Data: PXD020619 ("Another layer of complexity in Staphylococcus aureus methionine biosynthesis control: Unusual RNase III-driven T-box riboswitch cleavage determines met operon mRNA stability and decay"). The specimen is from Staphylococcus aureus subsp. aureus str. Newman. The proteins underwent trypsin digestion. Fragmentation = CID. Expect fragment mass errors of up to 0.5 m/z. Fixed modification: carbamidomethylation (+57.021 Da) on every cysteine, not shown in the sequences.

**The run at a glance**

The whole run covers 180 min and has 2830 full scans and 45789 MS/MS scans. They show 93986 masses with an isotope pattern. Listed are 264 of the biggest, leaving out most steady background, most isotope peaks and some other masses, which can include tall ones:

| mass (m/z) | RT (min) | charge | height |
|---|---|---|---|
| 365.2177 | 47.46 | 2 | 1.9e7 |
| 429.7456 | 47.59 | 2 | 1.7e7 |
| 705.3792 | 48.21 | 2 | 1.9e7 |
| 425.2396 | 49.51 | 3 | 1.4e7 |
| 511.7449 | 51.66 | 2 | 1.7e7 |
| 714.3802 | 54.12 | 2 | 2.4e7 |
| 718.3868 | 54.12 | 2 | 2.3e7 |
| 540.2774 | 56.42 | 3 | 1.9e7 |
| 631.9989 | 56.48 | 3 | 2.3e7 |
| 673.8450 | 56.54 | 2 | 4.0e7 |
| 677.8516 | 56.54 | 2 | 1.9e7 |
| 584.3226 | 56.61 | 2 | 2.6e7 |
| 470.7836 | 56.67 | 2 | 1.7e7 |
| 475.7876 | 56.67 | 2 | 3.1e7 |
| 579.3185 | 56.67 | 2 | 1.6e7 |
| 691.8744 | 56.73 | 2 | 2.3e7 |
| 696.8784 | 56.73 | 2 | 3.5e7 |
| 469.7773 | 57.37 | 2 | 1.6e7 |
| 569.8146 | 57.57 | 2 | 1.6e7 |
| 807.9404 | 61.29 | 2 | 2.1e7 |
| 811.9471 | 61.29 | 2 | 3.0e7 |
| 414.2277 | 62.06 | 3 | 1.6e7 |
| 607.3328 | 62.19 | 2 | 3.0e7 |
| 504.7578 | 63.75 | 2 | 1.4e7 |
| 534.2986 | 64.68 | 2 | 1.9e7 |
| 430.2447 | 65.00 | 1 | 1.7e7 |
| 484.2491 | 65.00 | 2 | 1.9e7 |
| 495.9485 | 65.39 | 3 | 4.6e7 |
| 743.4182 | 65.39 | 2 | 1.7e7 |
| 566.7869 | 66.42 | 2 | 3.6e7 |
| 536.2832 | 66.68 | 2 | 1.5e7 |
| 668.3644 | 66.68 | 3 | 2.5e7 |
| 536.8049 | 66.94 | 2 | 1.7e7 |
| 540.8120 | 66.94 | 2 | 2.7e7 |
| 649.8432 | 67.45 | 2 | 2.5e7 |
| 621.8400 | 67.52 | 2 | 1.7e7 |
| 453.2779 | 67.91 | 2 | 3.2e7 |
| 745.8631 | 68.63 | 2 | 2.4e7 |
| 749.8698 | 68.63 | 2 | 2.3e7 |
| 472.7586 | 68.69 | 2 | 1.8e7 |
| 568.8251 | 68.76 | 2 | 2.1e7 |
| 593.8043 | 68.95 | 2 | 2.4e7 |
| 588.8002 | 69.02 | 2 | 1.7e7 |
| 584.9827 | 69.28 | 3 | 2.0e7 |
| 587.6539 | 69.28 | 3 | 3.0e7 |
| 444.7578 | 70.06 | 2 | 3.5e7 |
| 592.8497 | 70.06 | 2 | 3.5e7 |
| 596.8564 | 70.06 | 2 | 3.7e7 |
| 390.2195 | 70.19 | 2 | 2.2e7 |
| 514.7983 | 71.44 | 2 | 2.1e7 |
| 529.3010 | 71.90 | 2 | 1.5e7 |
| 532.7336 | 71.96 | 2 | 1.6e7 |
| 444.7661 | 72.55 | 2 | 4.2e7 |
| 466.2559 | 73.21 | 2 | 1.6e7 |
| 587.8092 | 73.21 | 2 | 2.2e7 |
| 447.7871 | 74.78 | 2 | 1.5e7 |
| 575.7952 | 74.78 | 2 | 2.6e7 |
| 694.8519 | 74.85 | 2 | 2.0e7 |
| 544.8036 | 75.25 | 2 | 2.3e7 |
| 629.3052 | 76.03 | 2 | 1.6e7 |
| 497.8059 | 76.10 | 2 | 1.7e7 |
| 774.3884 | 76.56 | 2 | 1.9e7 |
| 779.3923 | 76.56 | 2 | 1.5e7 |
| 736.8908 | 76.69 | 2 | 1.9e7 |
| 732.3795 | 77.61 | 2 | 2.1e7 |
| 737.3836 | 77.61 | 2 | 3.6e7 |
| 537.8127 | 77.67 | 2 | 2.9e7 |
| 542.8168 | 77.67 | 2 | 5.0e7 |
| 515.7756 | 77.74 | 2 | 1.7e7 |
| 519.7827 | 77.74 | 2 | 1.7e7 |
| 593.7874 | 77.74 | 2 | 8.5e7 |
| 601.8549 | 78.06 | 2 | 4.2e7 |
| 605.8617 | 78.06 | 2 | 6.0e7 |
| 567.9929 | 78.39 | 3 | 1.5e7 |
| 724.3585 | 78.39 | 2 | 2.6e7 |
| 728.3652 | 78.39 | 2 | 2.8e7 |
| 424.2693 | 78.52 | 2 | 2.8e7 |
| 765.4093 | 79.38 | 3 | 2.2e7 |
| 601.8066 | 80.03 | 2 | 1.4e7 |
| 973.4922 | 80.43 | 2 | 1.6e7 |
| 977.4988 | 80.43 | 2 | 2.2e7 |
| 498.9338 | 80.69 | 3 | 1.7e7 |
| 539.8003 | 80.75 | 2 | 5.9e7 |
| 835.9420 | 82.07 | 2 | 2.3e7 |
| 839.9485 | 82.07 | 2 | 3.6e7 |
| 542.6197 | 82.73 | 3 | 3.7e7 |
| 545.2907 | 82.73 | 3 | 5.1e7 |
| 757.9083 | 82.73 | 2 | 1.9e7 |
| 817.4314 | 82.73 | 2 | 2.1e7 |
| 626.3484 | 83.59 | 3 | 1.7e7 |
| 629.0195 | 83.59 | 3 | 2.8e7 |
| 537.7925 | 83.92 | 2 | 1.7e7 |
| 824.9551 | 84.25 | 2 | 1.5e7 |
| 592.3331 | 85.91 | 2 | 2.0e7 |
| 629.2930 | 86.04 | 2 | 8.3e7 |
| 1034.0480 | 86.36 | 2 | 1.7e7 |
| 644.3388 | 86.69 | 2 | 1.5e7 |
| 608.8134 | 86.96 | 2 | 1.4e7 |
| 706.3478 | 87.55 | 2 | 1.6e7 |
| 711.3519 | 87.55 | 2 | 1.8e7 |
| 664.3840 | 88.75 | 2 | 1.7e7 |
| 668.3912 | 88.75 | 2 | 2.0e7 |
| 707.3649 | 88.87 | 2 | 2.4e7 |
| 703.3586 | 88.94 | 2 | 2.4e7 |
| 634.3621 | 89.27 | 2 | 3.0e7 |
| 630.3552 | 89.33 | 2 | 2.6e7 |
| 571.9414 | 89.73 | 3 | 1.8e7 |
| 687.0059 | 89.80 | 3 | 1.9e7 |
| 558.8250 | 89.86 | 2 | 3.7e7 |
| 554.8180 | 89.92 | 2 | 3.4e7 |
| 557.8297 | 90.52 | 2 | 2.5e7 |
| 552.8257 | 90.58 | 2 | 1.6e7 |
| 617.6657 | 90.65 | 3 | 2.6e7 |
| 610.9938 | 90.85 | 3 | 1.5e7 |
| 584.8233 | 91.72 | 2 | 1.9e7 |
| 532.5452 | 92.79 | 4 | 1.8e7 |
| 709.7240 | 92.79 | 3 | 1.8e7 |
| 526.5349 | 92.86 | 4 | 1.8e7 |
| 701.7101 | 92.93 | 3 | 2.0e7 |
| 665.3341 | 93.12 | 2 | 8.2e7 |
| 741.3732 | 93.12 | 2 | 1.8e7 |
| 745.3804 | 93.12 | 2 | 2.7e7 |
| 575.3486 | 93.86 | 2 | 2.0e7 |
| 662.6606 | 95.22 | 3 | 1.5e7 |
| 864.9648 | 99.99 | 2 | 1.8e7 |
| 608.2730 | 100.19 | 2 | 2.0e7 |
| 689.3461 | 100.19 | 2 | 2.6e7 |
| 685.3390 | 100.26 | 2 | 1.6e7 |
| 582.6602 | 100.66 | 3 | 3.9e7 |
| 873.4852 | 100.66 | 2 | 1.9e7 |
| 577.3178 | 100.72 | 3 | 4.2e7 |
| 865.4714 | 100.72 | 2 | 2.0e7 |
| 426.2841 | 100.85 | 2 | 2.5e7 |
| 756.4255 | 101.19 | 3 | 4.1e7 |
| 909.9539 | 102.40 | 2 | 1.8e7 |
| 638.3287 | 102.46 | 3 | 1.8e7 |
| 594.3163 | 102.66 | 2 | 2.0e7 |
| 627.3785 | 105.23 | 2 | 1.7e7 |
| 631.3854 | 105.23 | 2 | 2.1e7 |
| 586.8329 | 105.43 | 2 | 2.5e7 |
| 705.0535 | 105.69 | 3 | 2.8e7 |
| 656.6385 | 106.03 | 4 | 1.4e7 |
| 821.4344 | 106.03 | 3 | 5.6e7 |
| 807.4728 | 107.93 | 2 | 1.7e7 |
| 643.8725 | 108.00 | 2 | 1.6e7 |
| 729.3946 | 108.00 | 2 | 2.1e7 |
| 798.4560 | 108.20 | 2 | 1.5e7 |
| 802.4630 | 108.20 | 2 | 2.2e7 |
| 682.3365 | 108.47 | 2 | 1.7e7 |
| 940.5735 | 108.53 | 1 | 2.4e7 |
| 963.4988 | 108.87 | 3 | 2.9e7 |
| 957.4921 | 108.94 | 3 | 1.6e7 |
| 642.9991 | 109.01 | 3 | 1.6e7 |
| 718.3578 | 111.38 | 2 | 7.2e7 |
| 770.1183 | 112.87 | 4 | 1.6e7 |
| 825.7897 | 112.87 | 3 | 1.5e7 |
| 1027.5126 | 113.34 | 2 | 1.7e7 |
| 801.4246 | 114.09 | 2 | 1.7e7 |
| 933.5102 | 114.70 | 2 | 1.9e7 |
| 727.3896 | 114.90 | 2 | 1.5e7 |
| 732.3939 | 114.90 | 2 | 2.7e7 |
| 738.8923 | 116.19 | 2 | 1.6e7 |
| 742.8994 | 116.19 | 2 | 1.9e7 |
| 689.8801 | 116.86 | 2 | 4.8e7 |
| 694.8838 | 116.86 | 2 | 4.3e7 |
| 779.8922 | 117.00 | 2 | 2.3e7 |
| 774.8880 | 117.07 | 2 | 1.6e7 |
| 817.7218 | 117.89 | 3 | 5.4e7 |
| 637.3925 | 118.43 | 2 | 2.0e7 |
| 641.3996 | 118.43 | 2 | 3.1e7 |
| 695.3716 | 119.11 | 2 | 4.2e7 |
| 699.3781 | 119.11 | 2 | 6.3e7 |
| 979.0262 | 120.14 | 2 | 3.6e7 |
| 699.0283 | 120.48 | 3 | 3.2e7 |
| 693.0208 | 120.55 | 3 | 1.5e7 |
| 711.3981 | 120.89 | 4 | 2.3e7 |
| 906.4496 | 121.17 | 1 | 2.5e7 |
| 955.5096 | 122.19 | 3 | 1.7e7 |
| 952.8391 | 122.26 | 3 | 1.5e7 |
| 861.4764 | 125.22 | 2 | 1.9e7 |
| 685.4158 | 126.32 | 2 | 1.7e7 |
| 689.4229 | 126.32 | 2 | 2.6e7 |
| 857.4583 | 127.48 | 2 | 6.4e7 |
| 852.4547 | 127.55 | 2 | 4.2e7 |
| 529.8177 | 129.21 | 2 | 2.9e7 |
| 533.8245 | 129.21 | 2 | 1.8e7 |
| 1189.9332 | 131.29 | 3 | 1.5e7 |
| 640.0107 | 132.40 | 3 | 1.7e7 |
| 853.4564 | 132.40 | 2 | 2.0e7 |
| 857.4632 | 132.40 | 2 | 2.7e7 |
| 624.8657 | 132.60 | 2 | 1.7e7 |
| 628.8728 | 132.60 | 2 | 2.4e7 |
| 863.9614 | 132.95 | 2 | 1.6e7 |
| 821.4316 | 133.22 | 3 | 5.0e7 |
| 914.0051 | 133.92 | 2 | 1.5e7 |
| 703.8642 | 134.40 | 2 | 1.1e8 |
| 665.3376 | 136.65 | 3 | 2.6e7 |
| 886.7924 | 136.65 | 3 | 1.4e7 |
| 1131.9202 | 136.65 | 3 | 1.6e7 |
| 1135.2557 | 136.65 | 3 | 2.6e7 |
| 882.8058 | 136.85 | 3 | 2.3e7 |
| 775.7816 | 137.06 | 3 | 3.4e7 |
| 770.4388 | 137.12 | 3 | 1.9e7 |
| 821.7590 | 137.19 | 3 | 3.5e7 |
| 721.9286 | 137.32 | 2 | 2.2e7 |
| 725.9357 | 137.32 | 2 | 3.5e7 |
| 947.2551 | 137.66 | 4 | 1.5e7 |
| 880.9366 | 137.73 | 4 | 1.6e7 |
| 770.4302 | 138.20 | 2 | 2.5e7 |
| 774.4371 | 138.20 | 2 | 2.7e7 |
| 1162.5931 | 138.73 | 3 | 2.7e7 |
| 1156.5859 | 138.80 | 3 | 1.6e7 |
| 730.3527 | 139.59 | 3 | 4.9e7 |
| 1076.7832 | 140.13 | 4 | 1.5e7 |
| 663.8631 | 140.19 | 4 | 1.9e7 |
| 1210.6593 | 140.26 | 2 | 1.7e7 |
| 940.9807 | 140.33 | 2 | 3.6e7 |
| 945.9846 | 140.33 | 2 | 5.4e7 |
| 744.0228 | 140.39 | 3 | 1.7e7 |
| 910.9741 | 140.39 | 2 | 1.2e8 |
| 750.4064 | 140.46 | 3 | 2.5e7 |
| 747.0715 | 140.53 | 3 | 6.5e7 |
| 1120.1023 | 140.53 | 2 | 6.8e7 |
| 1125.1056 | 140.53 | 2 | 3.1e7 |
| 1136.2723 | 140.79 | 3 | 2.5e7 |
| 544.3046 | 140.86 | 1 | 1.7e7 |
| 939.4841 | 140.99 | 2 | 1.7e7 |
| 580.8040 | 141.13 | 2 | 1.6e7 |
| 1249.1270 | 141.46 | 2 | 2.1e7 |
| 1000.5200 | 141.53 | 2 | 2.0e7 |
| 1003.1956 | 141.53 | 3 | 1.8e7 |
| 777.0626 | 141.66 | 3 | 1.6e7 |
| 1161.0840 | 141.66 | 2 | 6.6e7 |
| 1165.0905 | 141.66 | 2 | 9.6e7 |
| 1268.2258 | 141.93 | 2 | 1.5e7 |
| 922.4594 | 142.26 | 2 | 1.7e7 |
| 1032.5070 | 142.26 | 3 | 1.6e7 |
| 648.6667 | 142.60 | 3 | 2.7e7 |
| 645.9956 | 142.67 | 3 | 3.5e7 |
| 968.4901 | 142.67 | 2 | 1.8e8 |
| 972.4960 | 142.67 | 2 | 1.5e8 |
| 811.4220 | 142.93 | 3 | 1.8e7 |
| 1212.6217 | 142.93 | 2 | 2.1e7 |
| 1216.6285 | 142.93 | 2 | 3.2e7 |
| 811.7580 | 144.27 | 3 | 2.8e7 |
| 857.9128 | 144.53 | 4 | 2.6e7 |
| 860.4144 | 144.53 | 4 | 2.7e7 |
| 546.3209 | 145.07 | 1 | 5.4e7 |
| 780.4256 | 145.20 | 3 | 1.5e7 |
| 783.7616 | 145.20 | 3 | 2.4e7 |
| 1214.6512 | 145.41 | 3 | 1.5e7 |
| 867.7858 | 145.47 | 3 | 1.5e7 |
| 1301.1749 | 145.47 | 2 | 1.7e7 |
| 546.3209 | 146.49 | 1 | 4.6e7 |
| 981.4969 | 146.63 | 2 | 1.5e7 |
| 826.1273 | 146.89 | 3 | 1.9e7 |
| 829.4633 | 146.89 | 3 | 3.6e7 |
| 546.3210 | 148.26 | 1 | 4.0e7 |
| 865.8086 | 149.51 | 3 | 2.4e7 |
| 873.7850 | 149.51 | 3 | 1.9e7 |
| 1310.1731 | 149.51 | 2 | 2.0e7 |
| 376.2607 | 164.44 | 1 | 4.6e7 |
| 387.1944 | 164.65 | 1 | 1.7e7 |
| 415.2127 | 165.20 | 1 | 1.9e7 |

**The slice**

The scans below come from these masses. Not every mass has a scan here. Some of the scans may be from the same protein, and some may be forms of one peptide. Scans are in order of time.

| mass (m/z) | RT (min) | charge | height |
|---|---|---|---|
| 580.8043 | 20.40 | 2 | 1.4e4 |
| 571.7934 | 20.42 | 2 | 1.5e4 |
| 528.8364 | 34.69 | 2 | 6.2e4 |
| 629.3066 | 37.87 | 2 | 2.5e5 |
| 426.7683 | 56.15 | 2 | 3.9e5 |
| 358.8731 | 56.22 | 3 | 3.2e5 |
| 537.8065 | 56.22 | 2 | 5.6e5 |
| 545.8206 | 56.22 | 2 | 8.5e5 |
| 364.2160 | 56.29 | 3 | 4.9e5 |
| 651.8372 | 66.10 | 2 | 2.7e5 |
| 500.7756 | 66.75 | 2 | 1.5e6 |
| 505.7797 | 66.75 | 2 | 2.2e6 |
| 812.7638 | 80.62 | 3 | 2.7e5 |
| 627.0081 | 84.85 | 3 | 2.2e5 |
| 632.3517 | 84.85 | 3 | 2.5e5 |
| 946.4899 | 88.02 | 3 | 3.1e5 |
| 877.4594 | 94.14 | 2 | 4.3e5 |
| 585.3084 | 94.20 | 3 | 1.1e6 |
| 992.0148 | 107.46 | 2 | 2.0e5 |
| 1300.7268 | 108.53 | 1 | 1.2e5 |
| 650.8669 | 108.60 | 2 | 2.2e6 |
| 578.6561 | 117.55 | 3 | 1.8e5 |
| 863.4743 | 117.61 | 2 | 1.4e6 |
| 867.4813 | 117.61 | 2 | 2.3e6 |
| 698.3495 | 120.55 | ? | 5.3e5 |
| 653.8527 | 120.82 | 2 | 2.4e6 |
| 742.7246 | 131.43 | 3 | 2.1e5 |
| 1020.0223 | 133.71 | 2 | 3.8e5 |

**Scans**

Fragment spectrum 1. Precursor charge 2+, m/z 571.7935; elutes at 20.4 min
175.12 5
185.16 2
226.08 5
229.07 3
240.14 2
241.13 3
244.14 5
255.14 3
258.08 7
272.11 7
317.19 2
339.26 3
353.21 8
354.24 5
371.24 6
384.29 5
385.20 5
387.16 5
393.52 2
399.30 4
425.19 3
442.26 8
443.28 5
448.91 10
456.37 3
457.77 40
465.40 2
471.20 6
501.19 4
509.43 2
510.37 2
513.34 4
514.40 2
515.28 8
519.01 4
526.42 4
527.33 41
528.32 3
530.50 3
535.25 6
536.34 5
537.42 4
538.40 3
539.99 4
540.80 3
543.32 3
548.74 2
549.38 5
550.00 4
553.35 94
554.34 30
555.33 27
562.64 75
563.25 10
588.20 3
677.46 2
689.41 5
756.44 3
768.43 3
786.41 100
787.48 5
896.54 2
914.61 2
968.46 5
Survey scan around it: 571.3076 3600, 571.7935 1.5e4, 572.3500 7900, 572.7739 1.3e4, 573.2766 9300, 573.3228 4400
Assignment: IDKPTSNPDR (confidence 99%)
Protein: Translation initiation factor IF-2 (infB, A6QGG8)
Assigned peaks:
175.12: y1
229.07: b2
272.11: y2-H2O
339.26: b3-H2O
387.16: y3
448.91: y8-H2O^2
457.77: y8^2
501.19: y4
562.64: precursor-H2O^2
588.20: y5
689.41: y6
756.44: b7
768.43: y7-H2O
786.41: y7
787.48: y7 isotope
896.54: y8-H2O
914.61: y8
968.46: b9

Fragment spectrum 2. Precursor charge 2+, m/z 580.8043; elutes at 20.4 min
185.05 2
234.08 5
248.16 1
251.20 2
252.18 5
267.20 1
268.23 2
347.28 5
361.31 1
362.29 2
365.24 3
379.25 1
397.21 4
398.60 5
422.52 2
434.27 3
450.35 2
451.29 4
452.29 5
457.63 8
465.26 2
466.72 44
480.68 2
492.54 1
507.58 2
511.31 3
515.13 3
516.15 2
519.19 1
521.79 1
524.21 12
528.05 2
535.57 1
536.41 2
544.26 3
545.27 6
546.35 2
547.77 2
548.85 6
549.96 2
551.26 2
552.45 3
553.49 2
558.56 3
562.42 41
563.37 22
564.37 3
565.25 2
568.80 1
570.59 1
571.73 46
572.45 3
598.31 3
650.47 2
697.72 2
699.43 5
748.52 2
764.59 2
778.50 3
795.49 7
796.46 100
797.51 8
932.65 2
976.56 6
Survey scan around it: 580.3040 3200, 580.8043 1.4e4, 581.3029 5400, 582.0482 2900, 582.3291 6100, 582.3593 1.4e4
Assignment: IDK(+8)PTSNPDR(+10) (confidence 99%)
Protein: Translation initiation factor IF-2 (infB, A6QGG8)
Assigned peaks:
347.28: b3-H2O
365.24: b3
397.21: y3
434.27: a4
466.72: y8^2
511.31: y4
524.21: y9^2
571.73: precursor-H2O^2
598.31: y5
650.47: b6
699.43: y6
764.59: b7
778.50: y7-H2O
796.46: y7
797.51: y7 isotope
976.56: b9

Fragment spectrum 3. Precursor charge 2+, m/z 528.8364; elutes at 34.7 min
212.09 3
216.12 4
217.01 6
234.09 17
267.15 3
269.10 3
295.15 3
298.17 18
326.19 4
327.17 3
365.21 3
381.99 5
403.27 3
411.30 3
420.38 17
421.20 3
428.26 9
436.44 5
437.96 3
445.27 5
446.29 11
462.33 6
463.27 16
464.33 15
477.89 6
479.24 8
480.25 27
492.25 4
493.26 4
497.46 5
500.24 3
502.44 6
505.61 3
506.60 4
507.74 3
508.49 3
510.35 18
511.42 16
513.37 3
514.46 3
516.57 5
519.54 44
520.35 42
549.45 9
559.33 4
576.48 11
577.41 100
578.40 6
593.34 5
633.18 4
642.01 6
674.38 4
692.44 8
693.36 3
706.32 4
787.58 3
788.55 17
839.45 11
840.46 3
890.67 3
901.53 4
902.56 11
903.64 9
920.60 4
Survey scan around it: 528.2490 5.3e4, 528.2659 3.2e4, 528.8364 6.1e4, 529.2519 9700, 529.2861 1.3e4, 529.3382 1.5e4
Assignment: R(+10)AIILPNNK(+8) (confidence 99%)
Protein: Uncharacterized protein SAV1226 (SAV1226, Q99UP2)
Assigned peaks:
269.10: y2
365.21: y3-H2O
446.29: b4-H2O
463.27: y4-NH3
480.25: y4
519.54: precursor-H2O^2
549.45: a5
559.33: b5-H2O
577.41: b5
578.40: b5 isotope
593.34: y5
674.38: b6
788.55: b7
902.56: b8

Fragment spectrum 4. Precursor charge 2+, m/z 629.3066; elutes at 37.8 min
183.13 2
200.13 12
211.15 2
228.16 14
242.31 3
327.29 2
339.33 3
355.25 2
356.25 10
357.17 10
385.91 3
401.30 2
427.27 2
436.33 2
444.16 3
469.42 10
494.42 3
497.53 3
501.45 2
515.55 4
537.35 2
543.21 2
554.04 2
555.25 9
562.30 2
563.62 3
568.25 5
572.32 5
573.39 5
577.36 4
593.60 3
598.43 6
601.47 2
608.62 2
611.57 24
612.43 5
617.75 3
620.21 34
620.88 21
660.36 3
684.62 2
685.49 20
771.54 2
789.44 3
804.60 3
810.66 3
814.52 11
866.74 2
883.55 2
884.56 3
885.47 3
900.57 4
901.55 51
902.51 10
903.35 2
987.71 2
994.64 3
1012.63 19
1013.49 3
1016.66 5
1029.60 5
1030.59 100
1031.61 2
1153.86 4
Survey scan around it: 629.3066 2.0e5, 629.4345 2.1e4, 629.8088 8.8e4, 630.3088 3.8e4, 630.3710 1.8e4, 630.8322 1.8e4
Assignment: NIESESEINSK(+8) (confidence 99%)
Protein: Uncharacterized protein SAV1226 (SAV1226, Q99UP2)
Assigned peaks:
200.13: a2
211.15: b2-NH3
228.16: b2
242.31: y2
356.25: y3
357.17: b3
427.27: b4-NH3
469.42: y4
555.25: b5-H2O
573.39: b5
598.43: y5
620.21: precursor-H2O^2
660.36: b6
685.49: y6
771.54: b7-H2O
789.44: b7
814.52: y7
883.55: y8-H2O
901.55: y8
1012.63: y9-H2O
1016.66: b9
1030.59: y9
1031.61: y9 isotope

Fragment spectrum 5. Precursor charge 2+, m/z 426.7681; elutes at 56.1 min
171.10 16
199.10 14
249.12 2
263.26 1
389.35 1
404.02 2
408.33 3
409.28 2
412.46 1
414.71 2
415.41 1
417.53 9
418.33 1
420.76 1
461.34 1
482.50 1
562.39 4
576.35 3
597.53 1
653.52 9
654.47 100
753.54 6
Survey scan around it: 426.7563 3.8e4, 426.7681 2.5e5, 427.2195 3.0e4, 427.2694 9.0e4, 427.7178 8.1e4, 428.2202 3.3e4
Assignment: VVGDLTIK(+8) (confidence 99%)
Protein: Uncharacterized protein (NWMN_2585, A0A0H3KFF1)
Assigned peaks:
171.10: a2
199.10: b2
417.53: precursor-H2O^2
654.47: y6
753.54: y7

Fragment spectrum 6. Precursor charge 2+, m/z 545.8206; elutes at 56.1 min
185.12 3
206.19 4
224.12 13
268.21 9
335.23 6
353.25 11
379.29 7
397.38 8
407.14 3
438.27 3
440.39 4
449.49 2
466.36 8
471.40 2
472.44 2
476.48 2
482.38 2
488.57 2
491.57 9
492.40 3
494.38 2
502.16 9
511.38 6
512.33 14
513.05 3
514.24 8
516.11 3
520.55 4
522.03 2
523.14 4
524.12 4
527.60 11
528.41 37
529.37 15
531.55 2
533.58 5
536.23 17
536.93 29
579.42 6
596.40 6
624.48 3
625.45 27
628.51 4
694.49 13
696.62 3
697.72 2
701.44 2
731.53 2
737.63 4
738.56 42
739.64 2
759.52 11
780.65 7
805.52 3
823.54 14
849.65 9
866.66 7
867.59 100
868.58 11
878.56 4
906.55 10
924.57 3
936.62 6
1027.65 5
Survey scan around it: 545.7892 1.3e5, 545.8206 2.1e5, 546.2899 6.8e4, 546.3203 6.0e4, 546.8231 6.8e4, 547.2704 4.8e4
Assignment: SK(+8)EIIDELK(+8) (confidence 99%)
Protein: Translation initiation factor IF-2 (infB, A6QGG8)
Assigned peaks:
206.19: b2-H2O
224.12: b2
268.21: y2
335.23: b3-H2O
353.25: b3
379.29: y3-H2O
397.38: y3
466.36: b4
494.38: y4-H2O
512.33: y4
536.93: precursor-H2O^2
579.42: b5
625.45: y5
694.49: b6
738.56: y6
739.64: y6 isotope
805.52: b7-H2O
823.54: b7
849.65: y7-H2O
867.59: y7
868.58: y7 isotope
936.62: b8

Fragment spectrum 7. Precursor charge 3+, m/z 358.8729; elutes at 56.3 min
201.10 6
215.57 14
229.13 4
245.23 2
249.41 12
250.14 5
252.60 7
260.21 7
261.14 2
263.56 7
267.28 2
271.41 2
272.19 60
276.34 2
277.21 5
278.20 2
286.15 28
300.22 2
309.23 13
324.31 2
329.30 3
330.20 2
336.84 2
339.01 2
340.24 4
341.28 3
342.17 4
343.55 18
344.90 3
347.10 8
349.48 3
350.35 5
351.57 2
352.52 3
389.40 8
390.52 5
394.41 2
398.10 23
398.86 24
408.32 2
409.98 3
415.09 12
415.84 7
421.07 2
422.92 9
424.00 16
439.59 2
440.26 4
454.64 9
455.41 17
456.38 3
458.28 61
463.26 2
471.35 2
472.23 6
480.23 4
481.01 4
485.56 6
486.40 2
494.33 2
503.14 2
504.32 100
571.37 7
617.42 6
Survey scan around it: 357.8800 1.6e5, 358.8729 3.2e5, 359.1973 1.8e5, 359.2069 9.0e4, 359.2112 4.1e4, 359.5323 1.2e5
Assignment: SKEIIDELK (confidence 98%)
Protein: Translation initiation factor IF-2 (infB, A6QGG8)
Assigned peaks:
260.21: y2
286.15: b5^2
309.23: y5^2
343.55: b6^2
389.40: y3
458.28: b4
494.33: y8^2
504.32: y4
571.37: b5
617.42: y5

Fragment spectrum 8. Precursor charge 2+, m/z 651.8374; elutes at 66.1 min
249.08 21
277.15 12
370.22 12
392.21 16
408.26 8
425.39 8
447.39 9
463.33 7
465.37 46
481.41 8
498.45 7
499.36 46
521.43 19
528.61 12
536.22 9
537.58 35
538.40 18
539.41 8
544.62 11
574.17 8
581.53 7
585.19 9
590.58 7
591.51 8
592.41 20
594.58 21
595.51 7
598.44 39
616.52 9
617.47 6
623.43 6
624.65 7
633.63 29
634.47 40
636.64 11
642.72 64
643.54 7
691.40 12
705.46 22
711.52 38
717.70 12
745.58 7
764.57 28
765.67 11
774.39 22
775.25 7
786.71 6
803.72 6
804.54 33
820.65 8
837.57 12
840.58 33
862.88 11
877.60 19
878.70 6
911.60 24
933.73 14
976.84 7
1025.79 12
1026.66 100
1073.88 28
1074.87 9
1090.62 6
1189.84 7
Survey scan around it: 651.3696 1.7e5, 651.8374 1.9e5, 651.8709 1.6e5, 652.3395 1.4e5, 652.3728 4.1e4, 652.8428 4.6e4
Assignment: IYDAELVETNK(+8) (confidence 99%)
Protein: Methionyl-tRNA formyltransferase (fmt, A6QGB6)
Assigned peaks:
277.15: b2
370.22: y3
392.21: b3
447.39: y8-H2O^2
463.33: b4
481.41: y4-H2O
499.36: y4
581.53: y5-NH3
592.41: b5
598.44: y5
642.72: precursor-H2O^2
705.46: b6
711.52: y6
804.54: b7
840.58: y7
911.60: y8
1026.66: y9

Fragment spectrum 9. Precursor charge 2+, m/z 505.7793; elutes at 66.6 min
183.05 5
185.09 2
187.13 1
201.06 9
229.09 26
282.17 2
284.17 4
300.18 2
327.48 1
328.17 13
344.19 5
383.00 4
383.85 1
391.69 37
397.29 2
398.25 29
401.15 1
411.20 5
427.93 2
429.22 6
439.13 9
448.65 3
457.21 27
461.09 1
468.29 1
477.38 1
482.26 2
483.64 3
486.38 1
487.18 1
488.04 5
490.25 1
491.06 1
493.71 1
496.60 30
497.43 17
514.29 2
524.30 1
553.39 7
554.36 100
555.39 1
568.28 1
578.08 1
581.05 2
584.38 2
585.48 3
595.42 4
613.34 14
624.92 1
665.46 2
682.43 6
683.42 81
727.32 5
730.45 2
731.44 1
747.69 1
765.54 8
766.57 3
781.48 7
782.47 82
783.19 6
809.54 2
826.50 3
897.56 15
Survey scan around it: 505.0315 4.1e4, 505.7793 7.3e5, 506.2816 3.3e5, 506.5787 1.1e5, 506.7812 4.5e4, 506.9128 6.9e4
Assignment: IDVEGVNVR(+10) (confidence 99%)
Protein: Translation initiation factor IF-2 (infB, A6QGG8)
Assigned peaks:
185.09: y1
201.06: a2
229.09: b2
284.17: y2
328.17: b3
391.69: y7^2
398.25: y3
429.22: a4
439.13: b4-H2O
457.21: b4
496.60: precursor-H2O^2
514.29: b5
554.36: y5
555.39: y5 isotope
595.42: b6-H2O
613.34: b6
665.46: y6-H2O
683.42: y6
727.32: b7
782.47: y7
826.50: b8
897.56: y8

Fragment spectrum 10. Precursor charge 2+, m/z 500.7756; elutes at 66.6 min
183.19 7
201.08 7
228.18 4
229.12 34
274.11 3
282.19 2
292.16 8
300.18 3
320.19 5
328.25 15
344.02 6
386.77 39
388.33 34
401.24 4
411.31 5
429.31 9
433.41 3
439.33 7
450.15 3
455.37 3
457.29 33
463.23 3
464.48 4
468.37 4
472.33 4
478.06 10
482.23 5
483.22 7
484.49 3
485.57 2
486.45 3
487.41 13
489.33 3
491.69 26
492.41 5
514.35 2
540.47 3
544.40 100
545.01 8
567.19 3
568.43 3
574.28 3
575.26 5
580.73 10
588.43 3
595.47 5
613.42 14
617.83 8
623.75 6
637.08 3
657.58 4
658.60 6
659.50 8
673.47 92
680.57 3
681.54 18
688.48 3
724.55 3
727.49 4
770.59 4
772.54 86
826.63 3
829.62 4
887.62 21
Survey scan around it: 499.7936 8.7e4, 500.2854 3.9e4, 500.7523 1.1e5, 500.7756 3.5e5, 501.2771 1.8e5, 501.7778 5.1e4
Compared with scan 9, this peptide measures about 10.01 Da lighter. Shared peaks include scan 9's b2, b3, b4, b5, b6, b7 and b8. Moved by the same mass, divided by the ion's charge: scan 9's y3 to 388.33, y5 to 544.40, y6 to 673.47, y7 to 772.54, y7^2 to 386.77.
Assignment: IDVEGVNVR (confidence 99%)
Protein: Translation initiation factor IF-2 (infB, A6QGG8)
Assigned peaks:
229.12: b2
328.25: b3
386.77: y7^2
388.33: y3
429.31: a4
439.33: b4-H2O
457.29: b4
487.41: y4
491.69: precursor-H2O^2
514.35: b5
544.40: y5
595.47: b6-H2O
613.42: b6
673.47: y6
727.49: b7
772.54: y7
826.63: b8
887.62: y8

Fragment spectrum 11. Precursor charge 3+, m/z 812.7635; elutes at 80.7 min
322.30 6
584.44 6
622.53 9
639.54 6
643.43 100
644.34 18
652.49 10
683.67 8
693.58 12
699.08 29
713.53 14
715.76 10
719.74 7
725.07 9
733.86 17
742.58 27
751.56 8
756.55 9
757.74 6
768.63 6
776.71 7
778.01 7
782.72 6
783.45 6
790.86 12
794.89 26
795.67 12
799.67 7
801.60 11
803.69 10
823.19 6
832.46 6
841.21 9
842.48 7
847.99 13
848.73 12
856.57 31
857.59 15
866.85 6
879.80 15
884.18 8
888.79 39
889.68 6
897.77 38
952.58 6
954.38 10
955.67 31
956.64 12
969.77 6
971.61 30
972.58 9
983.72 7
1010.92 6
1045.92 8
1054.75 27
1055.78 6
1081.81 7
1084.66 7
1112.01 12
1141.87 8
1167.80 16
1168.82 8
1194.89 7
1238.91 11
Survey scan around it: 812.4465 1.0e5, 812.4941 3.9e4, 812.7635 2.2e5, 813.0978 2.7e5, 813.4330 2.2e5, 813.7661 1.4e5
Assignment: IKTAGPSTPVEITGINDVPQAGDR (confidence 99%)
Protein: Translation initiation factor IF-2 (infB, A6QGG8)
Assigned peaks:
322.30: y6^2
639.54: b13-H2O^2
643.43: y6
644.34: y6 isotope
742.58: y7
756.55: b8
790.86: b16^2
841.21: y16^2
847.99: b17^2
888.79: b18-H2O^2
897.77: b18^2
952.58: b10
971.61: y9
972.58: y9 isotope
983.72: y19^2
1045.92: b21^2
1081.81: b11
1084.66: y10
1141.87: y11
1194.89: b12

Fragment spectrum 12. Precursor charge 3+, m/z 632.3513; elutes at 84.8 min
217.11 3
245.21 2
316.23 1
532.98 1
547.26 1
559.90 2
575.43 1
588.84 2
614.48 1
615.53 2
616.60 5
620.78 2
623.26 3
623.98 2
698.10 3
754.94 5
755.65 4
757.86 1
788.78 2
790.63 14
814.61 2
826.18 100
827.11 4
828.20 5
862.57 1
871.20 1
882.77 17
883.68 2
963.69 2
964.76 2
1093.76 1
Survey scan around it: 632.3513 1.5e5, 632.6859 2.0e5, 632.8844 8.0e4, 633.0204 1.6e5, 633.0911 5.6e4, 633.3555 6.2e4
Assignment: MLAANYLSGAQNTLVGK(+8)K(+8) (confidence 90%)
Protein: Methionyl-tRNA formyltransferase (fmt, A6QGB6)
Assigned peaks:
217.11: a2
245.21: b2
616.60: y12^2
698.10: y13^2
754.94: y14^2
790.63: y15^2
826.18: y16^2
882.77: y17^2

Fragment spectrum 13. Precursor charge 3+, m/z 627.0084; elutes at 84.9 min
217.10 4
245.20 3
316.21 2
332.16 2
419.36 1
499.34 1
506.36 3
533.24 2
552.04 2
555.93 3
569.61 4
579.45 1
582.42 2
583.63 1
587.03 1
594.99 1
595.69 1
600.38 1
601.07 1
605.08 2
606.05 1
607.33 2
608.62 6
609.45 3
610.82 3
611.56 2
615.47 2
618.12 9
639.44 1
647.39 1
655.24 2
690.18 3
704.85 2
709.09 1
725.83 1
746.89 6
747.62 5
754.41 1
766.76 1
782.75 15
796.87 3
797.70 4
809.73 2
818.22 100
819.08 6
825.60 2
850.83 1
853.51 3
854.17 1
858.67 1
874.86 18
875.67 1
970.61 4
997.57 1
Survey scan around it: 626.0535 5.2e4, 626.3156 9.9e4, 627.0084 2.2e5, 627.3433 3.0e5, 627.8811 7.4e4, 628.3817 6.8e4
Against scan 12, the neutral mass is about 16.03 Da lighter. Shared peaks include that scan's b2. Shifted by that mass, divided by the ion's charge: that scan's y13^2 to 690.18, y14^2 to 746.89, y15^2 to 782.75, y16^2 to 818.22, y17^2 to 874.86.
Assignment: MLAANYLSGAQNTLVGKK (confidence 90%)
Protein: Methionyl-tRNA formyltransferase (fmt, A6QGB6)
Assigned peaks:
217.10: a2
245.20: b2
618.12: b12^2
690.18: y13^2
746.89: y14^2
782.75: y15^2
818.22: y16^2
874.86: y17^2

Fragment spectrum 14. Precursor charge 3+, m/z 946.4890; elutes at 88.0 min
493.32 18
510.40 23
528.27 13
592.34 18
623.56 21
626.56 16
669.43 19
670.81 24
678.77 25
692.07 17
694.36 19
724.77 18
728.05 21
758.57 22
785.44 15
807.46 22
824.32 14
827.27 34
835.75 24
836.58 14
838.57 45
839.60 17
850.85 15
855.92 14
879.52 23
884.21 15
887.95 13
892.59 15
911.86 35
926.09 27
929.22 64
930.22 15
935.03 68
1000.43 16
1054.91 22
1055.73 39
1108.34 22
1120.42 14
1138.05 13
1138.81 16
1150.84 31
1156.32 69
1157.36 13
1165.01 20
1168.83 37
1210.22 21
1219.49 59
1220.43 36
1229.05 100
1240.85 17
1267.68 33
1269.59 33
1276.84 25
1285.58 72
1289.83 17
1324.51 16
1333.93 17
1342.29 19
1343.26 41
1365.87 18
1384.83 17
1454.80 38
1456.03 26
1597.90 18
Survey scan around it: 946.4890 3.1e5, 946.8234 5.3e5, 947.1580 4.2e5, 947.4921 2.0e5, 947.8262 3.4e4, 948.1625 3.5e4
Assignment: SLTVPIK(+8)NSYEDVNTNTDGSALQINK(+8) (confidence 99%)
Protein: Regulatory protein MsrR (msrR, Q931S1)
Assigned peaks:
493.32: y4-NH3
510.40: y4
623.56: y5
694.36: y6
728.05: b13^2
835.75: b15^2
838.57: y8
839.60: y8 isotope
892.59: b16^2
1000.43: b18^2
1108.34: b21^2
1168.83: y11
1210.22: y22-H2O^2
1219.49: y22^2
1229.05: b23^2
1240.85: b11
1269.59: y12
1285.58: b24^2
1342.29: b25^2
1454.80: b13
1597.90: y15

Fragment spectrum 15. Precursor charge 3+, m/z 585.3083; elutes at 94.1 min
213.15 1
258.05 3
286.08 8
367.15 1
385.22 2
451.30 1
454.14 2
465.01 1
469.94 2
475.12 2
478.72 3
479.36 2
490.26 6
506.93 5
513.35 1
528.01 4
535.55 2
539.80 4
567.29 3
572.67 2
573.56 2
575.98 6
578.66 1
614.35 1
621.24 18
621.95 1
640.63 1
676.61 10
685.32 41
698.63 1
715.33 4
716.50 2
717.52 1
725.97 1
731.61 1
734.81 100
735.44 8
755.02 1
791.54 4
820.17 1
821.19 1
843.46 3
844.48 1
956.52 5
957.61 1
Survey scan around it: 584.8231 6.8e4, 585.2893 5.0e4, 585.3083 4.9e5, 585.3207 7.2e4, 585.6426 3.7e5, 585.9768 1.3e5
Assignment: DGIVQYEGELDTLK(+8)R(+10) (confidence 99%)
Protein: Translation initiation factor IF-2 (infB, A6QGG8)
Assigned peaks:
258.05: a3
286.08: b3
528.01: y13^3
539.80: y9^2
621.24: y10^2
676.61: y11-H2O^2 or b6
685.32: y11^2
734.81: y12^2
791.54: y13^2

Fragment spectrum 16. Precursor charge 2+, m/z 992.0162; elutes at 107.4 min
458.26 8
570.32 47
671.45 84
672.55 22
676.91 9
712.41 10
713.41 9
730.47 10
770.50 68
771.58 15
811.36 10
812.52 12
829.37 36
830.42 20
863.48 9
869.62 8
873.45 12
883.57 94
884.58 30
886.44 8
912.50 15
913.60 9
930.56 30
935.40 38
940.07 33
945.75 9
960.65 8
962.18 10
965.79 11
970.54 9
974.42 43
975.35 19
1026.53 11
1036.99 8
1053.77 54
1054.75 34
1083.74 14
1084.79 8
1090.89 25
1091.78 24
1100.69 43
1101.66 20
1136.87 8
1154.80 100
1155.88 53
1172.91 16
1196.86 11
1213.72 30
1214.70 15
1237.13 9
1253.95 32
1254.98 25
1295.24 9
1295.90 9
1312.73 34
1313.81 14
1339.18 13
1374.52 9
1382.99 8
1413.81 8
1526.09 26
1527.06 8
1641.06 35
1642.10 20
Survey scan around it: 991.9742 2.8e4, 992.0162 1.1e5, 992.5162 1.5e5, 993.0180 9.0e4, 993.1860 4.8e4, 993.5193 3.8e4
Assignment: NPMDGSQVTGIIVTGTINR(+10) (confidence 99%)
Protein: Uncharacterized protein (NWMN_2585, A0A0H3KFF1)
Assigned peaks:
458.26: b4
570.32: y5
671.45: y6
672.55: y6 isotope
712.41: b7-H2O
730.47: b7
770.50: y7
771.58: y7 isotope
811.36: b8-H2O
812.52: b8-NH3
829.37: b8
830.42: b8 isotope
883.57: y8
884.58: y8 isotope
912.50: b9-H2O
913.60: b9-H2O isotope
930.56: b9
935.40: y18^2
970.54: b10-NH3
1053.77: y10
1054.75: y10 isotope
1083.74: b11-NH3
1084.79: b11-NH3 isotope
1100.69: b11
1101.66: b11 isotope
1136.87: y11-H2O
1154.80: y11
1155.88: y11 isotope
1213.72: b12
1214.70: b12 isotope
1253.95: y12
1254.98: y12 isotope
1312.73: b13
1313.81: b13 isotope
1413.81: b14
1526.09: y15
1527.06: y15 isotope
1641.06: y16
1642.10: y16 isotope

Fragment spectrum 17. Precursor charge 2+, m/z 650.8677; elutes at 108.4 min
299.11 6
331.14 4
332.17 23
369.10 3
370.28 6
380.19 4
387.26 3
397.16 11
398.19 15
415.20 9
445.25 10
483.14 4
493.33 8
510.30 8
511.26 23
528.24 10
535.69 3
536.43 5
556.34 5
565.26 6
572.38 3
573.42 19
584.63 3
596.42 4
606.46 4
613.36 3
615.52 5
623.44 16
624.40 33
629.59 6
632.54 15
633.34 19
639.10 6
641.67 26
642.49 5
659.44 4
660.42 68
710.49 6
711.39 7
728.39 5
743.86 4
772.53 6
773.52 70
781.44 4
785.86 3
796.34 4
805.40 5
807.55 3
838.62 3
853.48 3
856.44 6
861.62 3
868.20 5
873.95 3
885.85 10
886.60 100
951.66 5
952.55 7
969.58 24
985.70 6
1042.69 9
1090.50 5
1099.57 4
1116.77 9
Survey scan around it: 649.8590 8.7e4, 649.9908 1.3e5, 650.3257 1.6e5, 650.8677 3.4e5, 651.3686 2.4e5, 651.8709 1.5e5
Assignment: GNSGVILSQLFR(+10) (confidence 99%)
Protein: Uncharacterized protein SAV1226 (SAV1226, Q99UP2)
Assigned peaks:
299.11: b4-NH3
332.17: y2
397.16: b5-H2O
398.19: b5-NH3
415.20: b5
445.25: y3
493.33: y8^2
510.30: b6-H2O
511.26: b6-NH3
528.24: b6
573.42: y4
623.44: b7-H2O
624.40: b7-NH3
641.67: precursor-H2O^2
660.42: y5
710.49: b8-H2O
711.39: b8-NH3
728.39: b8
773.52: y6
856.44: b9
886.60: y7
951.66: b10-H2O
952.55: b10-NH3
969.58: b10
985.70: y8
1042.69: y9
1099.57: b11-NH3
1116.77: b11

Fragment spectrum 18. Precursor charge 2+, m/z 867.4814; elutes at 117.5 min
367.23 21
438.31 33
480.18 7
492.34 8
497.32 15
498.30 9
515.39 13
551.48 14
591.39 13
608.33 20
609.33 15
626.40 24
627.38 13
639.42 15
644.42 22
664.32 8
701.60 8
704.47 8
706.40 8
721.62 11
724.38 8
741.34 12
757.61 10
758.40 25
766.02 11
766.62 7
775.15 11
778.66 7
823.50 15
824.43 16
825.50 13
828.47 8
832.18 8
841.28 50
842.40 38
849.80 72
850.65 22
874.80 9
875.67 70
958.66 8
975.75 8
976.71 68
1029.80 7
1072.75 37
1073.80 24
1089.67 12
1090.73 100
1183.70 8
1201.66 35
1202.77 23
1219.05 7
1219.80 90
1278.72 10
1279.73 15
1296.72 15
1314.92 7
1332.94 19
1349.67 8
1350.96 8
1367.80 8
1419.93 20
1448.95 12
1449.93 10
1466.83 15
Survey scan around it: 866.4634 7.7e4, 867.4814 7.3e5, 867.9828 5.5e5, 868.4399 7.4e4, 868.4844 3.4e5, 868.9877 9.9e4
Assignment: ANESLENTPNLLAVLK(+8) (confidence 99%)
Protein: Uncharacterized protein SAV1226 (SAV1226, Q99UP2)
Assigned peaks:
367.23: y3
438.31: y4
497.32: b5-H2O
515.39: b5
551.48: y5
626.40: b6-H2O
644.42: b6
701.60: y13-H2O^2
741.34: b7-NH3
758.40: b7
766.02: y14-H2O^2
775.15: y14^2
778.66: y7
832.18: y15^2
875.67: y8
958.66: y9-H2O
976.71: y9
1090.73: y10
1183.70: b11
1219.80: y11
1278.72: b12-H2O
1279.73: b12-NH3
1296.72: b12
1314.92: y12-H2O
1332.94: y12
1349.67: b13-H2O
1367.80: b13
1419.93: y13
1466.83: b14

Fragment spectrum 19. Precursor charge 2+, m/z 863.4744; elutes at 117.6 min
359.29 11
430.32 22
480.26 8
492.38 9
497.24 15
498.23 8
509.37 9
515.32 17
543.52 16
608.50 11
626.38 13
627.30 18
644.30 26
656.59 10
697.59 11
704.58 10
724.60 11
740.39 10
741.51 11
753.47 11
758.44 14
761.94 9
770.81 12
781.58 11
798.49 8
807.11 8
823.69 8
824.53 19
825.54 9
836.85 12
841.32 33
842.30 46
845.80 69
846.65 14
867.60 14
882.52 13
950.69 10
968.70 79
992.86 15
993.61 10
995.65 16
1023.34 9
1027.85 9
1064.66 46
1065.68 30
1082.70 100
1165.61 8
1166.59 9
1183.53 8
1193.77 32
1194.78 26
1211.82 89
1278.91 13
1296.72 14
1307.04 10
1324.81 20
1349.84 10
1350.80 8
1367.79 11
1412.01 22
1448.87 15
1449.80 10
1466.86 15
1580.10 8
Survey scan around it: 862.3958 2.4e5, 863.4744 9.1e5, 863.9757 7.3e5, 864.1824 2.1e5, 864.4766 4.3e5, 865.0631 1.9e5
Against scan 18, this peptide measures about 8.01 Da lighter. Shared peaks include that scan's b5, b6, b7, b11, b12, b13 and b14. Shifted by that mass: scan 18's y3 to 359.29, y4 to 430.32, y5 to 543.52, y8 to 867.60, y9 to 968.70.
Assignment: ANESLENTPNLLAVLK (confidence 99%)
Protein: Uncharacterized protein SAV1226 (SAV1226, Q99UP2)
Assigned peaks:
359.29: y3
430.32: y4
497.24: b5-H2O
515.32: b5
543.52: y5
626.38: b6-H2O
627.30: b6-NH3
644.30: b6
656.59: y6
740.39: b7-H2O
758.44: b7
867.60: y8
950.69: y9-H2O
968.70: y9
1082.70: y10
1165.61: b11-H2O
1166.59: b11-NH3
1183.53: b11
1193.77: y11-H2O
1211.82: y11
1296.72: b12
1324.81: y12
1349.84: b13-H2O
1350.80: b13-H2O isotope
1367.79: b13
1412.01: y13
1448.87: b14-H2O
1466.86: b14

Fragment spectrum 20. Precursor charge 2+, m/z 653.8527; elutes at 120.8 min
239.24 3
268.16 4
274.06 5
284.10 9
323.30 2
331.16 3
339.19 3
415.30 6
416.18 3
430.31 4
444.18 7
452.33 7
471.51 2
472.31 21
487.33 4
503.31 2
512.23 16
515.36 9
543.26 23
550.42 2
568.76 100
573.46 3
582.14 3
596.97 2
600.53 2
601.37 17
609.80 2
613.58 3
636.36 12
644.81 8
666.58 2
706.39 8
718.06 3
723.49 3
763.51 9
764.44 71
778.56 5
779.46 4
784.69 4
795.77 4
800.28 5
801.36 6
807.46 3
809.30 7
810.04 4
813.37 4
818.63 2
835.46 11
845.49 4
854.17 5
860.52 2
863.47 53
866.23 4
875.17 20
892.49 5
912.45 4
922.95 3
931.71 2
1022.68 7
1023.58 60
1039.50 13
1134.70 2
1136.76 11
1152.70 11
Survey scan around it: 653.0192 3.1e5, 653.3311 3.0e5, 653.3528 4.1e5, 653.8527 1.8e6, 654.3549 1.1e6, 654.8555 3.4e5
Assignment: GLLCVYEGFLK(+8) (confidence 99%)
Protein: Uncharacterized protein SAV1226 (SAV1226, Q99UP2)
Assigned peaks:
268.16: y2
284.10: b3
415.30: y3
444.18: b4
472.31: y4
512.23: y8^2
515.36: a5
543.26: b5
568.76: y9^2
601.37: y5
706.39: b6
764.44: y6
807.46: a7
835.46: b7
845.49: y7-H2O
863.47: y7
892.49: b8
1023.58: y8
1039.50: b9
1136.76: y9
1152.70: b10

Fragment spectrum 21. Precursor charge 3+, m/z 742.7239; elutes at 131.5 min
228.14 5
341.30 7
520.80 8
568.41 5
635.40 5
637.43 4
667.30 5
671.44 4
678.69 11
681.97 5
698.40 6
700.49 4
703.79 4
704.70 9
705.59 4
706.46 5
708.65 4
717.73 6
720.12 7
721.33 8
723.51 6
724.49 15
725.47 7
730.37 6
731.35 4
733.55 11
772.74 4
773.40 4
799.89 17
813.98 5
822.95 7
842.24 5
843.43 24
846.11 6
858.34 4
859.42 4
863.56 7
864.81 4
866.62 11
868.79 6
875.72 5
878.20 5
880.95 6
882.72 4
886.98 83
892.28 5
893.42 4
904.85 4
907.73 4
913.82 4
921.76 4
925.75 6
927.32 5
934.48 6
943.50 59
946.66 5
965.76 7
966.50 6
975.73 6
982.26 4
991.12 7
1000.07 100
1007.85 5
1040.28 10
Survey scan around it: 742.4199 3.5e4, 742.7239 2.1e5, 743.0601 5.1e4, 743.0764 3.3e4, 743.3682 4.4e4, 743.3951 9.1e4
Assignment: unassigned

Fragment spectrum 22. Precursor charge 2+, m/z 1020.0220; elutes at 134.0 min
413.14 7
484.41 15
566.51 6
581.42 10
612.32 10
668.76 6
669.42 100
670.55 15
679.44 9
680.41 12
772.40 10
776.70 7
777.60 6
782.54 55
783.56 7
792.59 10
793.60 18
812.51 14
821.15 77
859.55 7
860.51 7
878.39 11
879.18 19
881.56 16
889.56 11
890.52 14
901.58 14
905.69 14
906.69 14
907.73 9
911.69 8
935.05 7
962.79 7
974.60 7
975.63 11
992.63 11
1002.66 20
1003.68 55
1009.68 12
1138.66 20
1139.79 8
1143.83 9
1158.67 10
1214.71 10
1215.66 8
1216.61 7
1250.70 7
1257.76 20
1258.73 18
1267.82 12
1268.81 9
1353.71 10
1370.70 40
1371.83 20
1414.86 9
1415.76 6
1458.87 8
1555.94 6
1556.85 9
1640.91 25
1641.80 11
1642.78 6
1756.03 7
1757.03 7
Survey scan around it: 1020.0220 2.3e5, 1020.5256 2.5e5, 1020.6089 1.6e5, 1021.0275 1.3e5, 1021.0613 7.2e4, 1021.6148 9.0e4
Assignment: GLLDPEFEEQVIGQAEVR(+10) (confidence 99%)
Protein: Translation initiation factor IF-2 (infB, A6QGG8)
Assigned peaks:
484.41: y4
612.32: y5
669.42: y6
670.55: y6 isotope
772.40: b7
782.54: y7
783.56: y7 isotope
821.15: y14^2
881.56: y8
901.58: b8
935.05: y16^2
992.63: y9-NH3
1009.68: y9
1138.66: y10
1139.79: y10 isotope
1158.67: b10
1250.70: y11-NH3
1257.76: b11
1258.73: b11 isotope
1267.82: y11
1268.81: y11 isotope
1353.71: b12-NH3
1370.70: b12
1371.83: b12 isotope
1414.86: y12
1415.76: y12 isotope
1555.94: b14
1640.91: y14
1641.80: y14 isotope

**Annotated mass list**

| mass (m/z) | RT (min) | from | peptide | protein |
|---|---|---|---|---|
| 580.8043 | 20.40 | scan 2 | IDK(+8)PTSNPDR(+10) | infB |
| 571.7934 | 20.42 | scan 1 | IDKPTSNPDR | infB |
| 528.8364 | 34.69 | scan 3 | R(+10)AIILPNNK(+8) | SAV1226 |
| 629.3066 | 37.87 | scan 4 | NIESESEINSK(+8) | SAV1226 |
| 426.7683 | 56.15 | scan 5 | VVGDLTIK(+8) | Uncharacterized protein (A0A0H3KFF1) |
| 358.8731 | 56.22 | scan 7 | SKEIIDELK | infB |
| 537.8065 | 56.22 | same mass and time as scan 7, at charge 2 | SKEIIDELK | infB |
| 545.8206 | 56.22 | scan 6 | SK(+8)EIIDELK(+8) | infB |
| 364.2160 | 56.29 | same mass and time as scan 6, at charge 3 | SK(+8)EIIDELK(+8) | infB |
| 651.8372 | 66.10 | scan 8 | IYDAELVETNK(+8) | fmt |
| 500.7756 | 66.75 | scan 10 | IDVEGVNVR | infB |
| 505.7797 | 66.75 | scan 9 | IDVEGVNVR(+10) | infB |
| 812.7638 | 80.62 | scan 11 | IKTAGPSTPVEITGINDVPQAGDR | infB |
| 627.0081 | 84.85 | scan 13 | MLAANYLSGAQNTLVGKK | fmt |
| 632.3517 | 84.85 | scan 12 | MLAANYLSGAQNTLVGK(+8)K(+8) | fmt |
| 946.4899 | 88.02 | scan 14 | SLTVPIK(+8)NSYEDVNTNTDGSALQINK(+8) | msrR |
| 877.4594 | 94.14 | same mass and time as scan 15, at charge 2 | DGIVQYEGELDTLK(+8)R(+10) | infB |
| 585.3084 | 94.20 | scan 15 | DGIVQYEGELDTLK(+8)R(+10) | infB |
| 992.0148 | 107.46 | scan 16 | NPMDGSQVTGIIVTGTINR(+10) | Uncharacterized protein (A0A0H3KFF1) |
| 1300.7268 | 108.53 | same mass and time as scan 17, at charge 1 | GNSGVILSQLFR(+10) | SAV1226 |
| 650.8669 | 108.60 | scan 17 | GNSGVILSQLFR(+10) | SAV1226 |
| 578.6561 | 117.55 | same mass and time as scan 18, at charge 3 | ANESLENTPNLLAVLK(+8) | SAV1226 |
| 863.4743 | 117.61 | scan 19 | ANESLENTPNLLAVLK | SAV1226 |
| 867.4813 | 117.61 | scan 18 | ANESLENTPNLLAVLK(+8) | SAV1226 |
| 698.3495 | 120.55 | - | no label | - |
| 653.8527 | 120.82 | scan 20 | GLLCVYEGFLK(+8) | SAV1226 |
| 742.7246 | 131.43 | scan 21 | no label | - |
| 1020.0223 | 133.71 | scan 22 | GLLDPEFEEQVIGQAEVR(+10) | infB |

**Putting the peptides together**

- Scans 1, 2, 6, 7, 9, 10, 11, 15 and 22: 6 peptides of Translation initiation factor IF-2 (infB, A6QGG8). These scans cover residues 17-25, 318-327, 435-458, 529-537, 602-619 and 651-665 of its 705 residues.
- Scans 3, 4, 17, 18, 19 and 20: 5 peptides of Uncharacterized protein SAV1226 (SAV1226, Q99UP2). These scans cover residues 81-92, 97-107, 164-179, 190-200 and 381-389 of its 548 residues.
- Scans 5 and 16: 2 peptides of Uncharacterized protein (NWMN_2585, A0A0H3KFF1). These scans cover residues 94-101 and 119-137 of its 171 residues.
- Scans 8, 12 and 13: 2 peptides of Methionyl-tRNA formyltransferase (fmt, A6QGB6). These scans cover residues 244-254 and 292-309 of its 311 residues.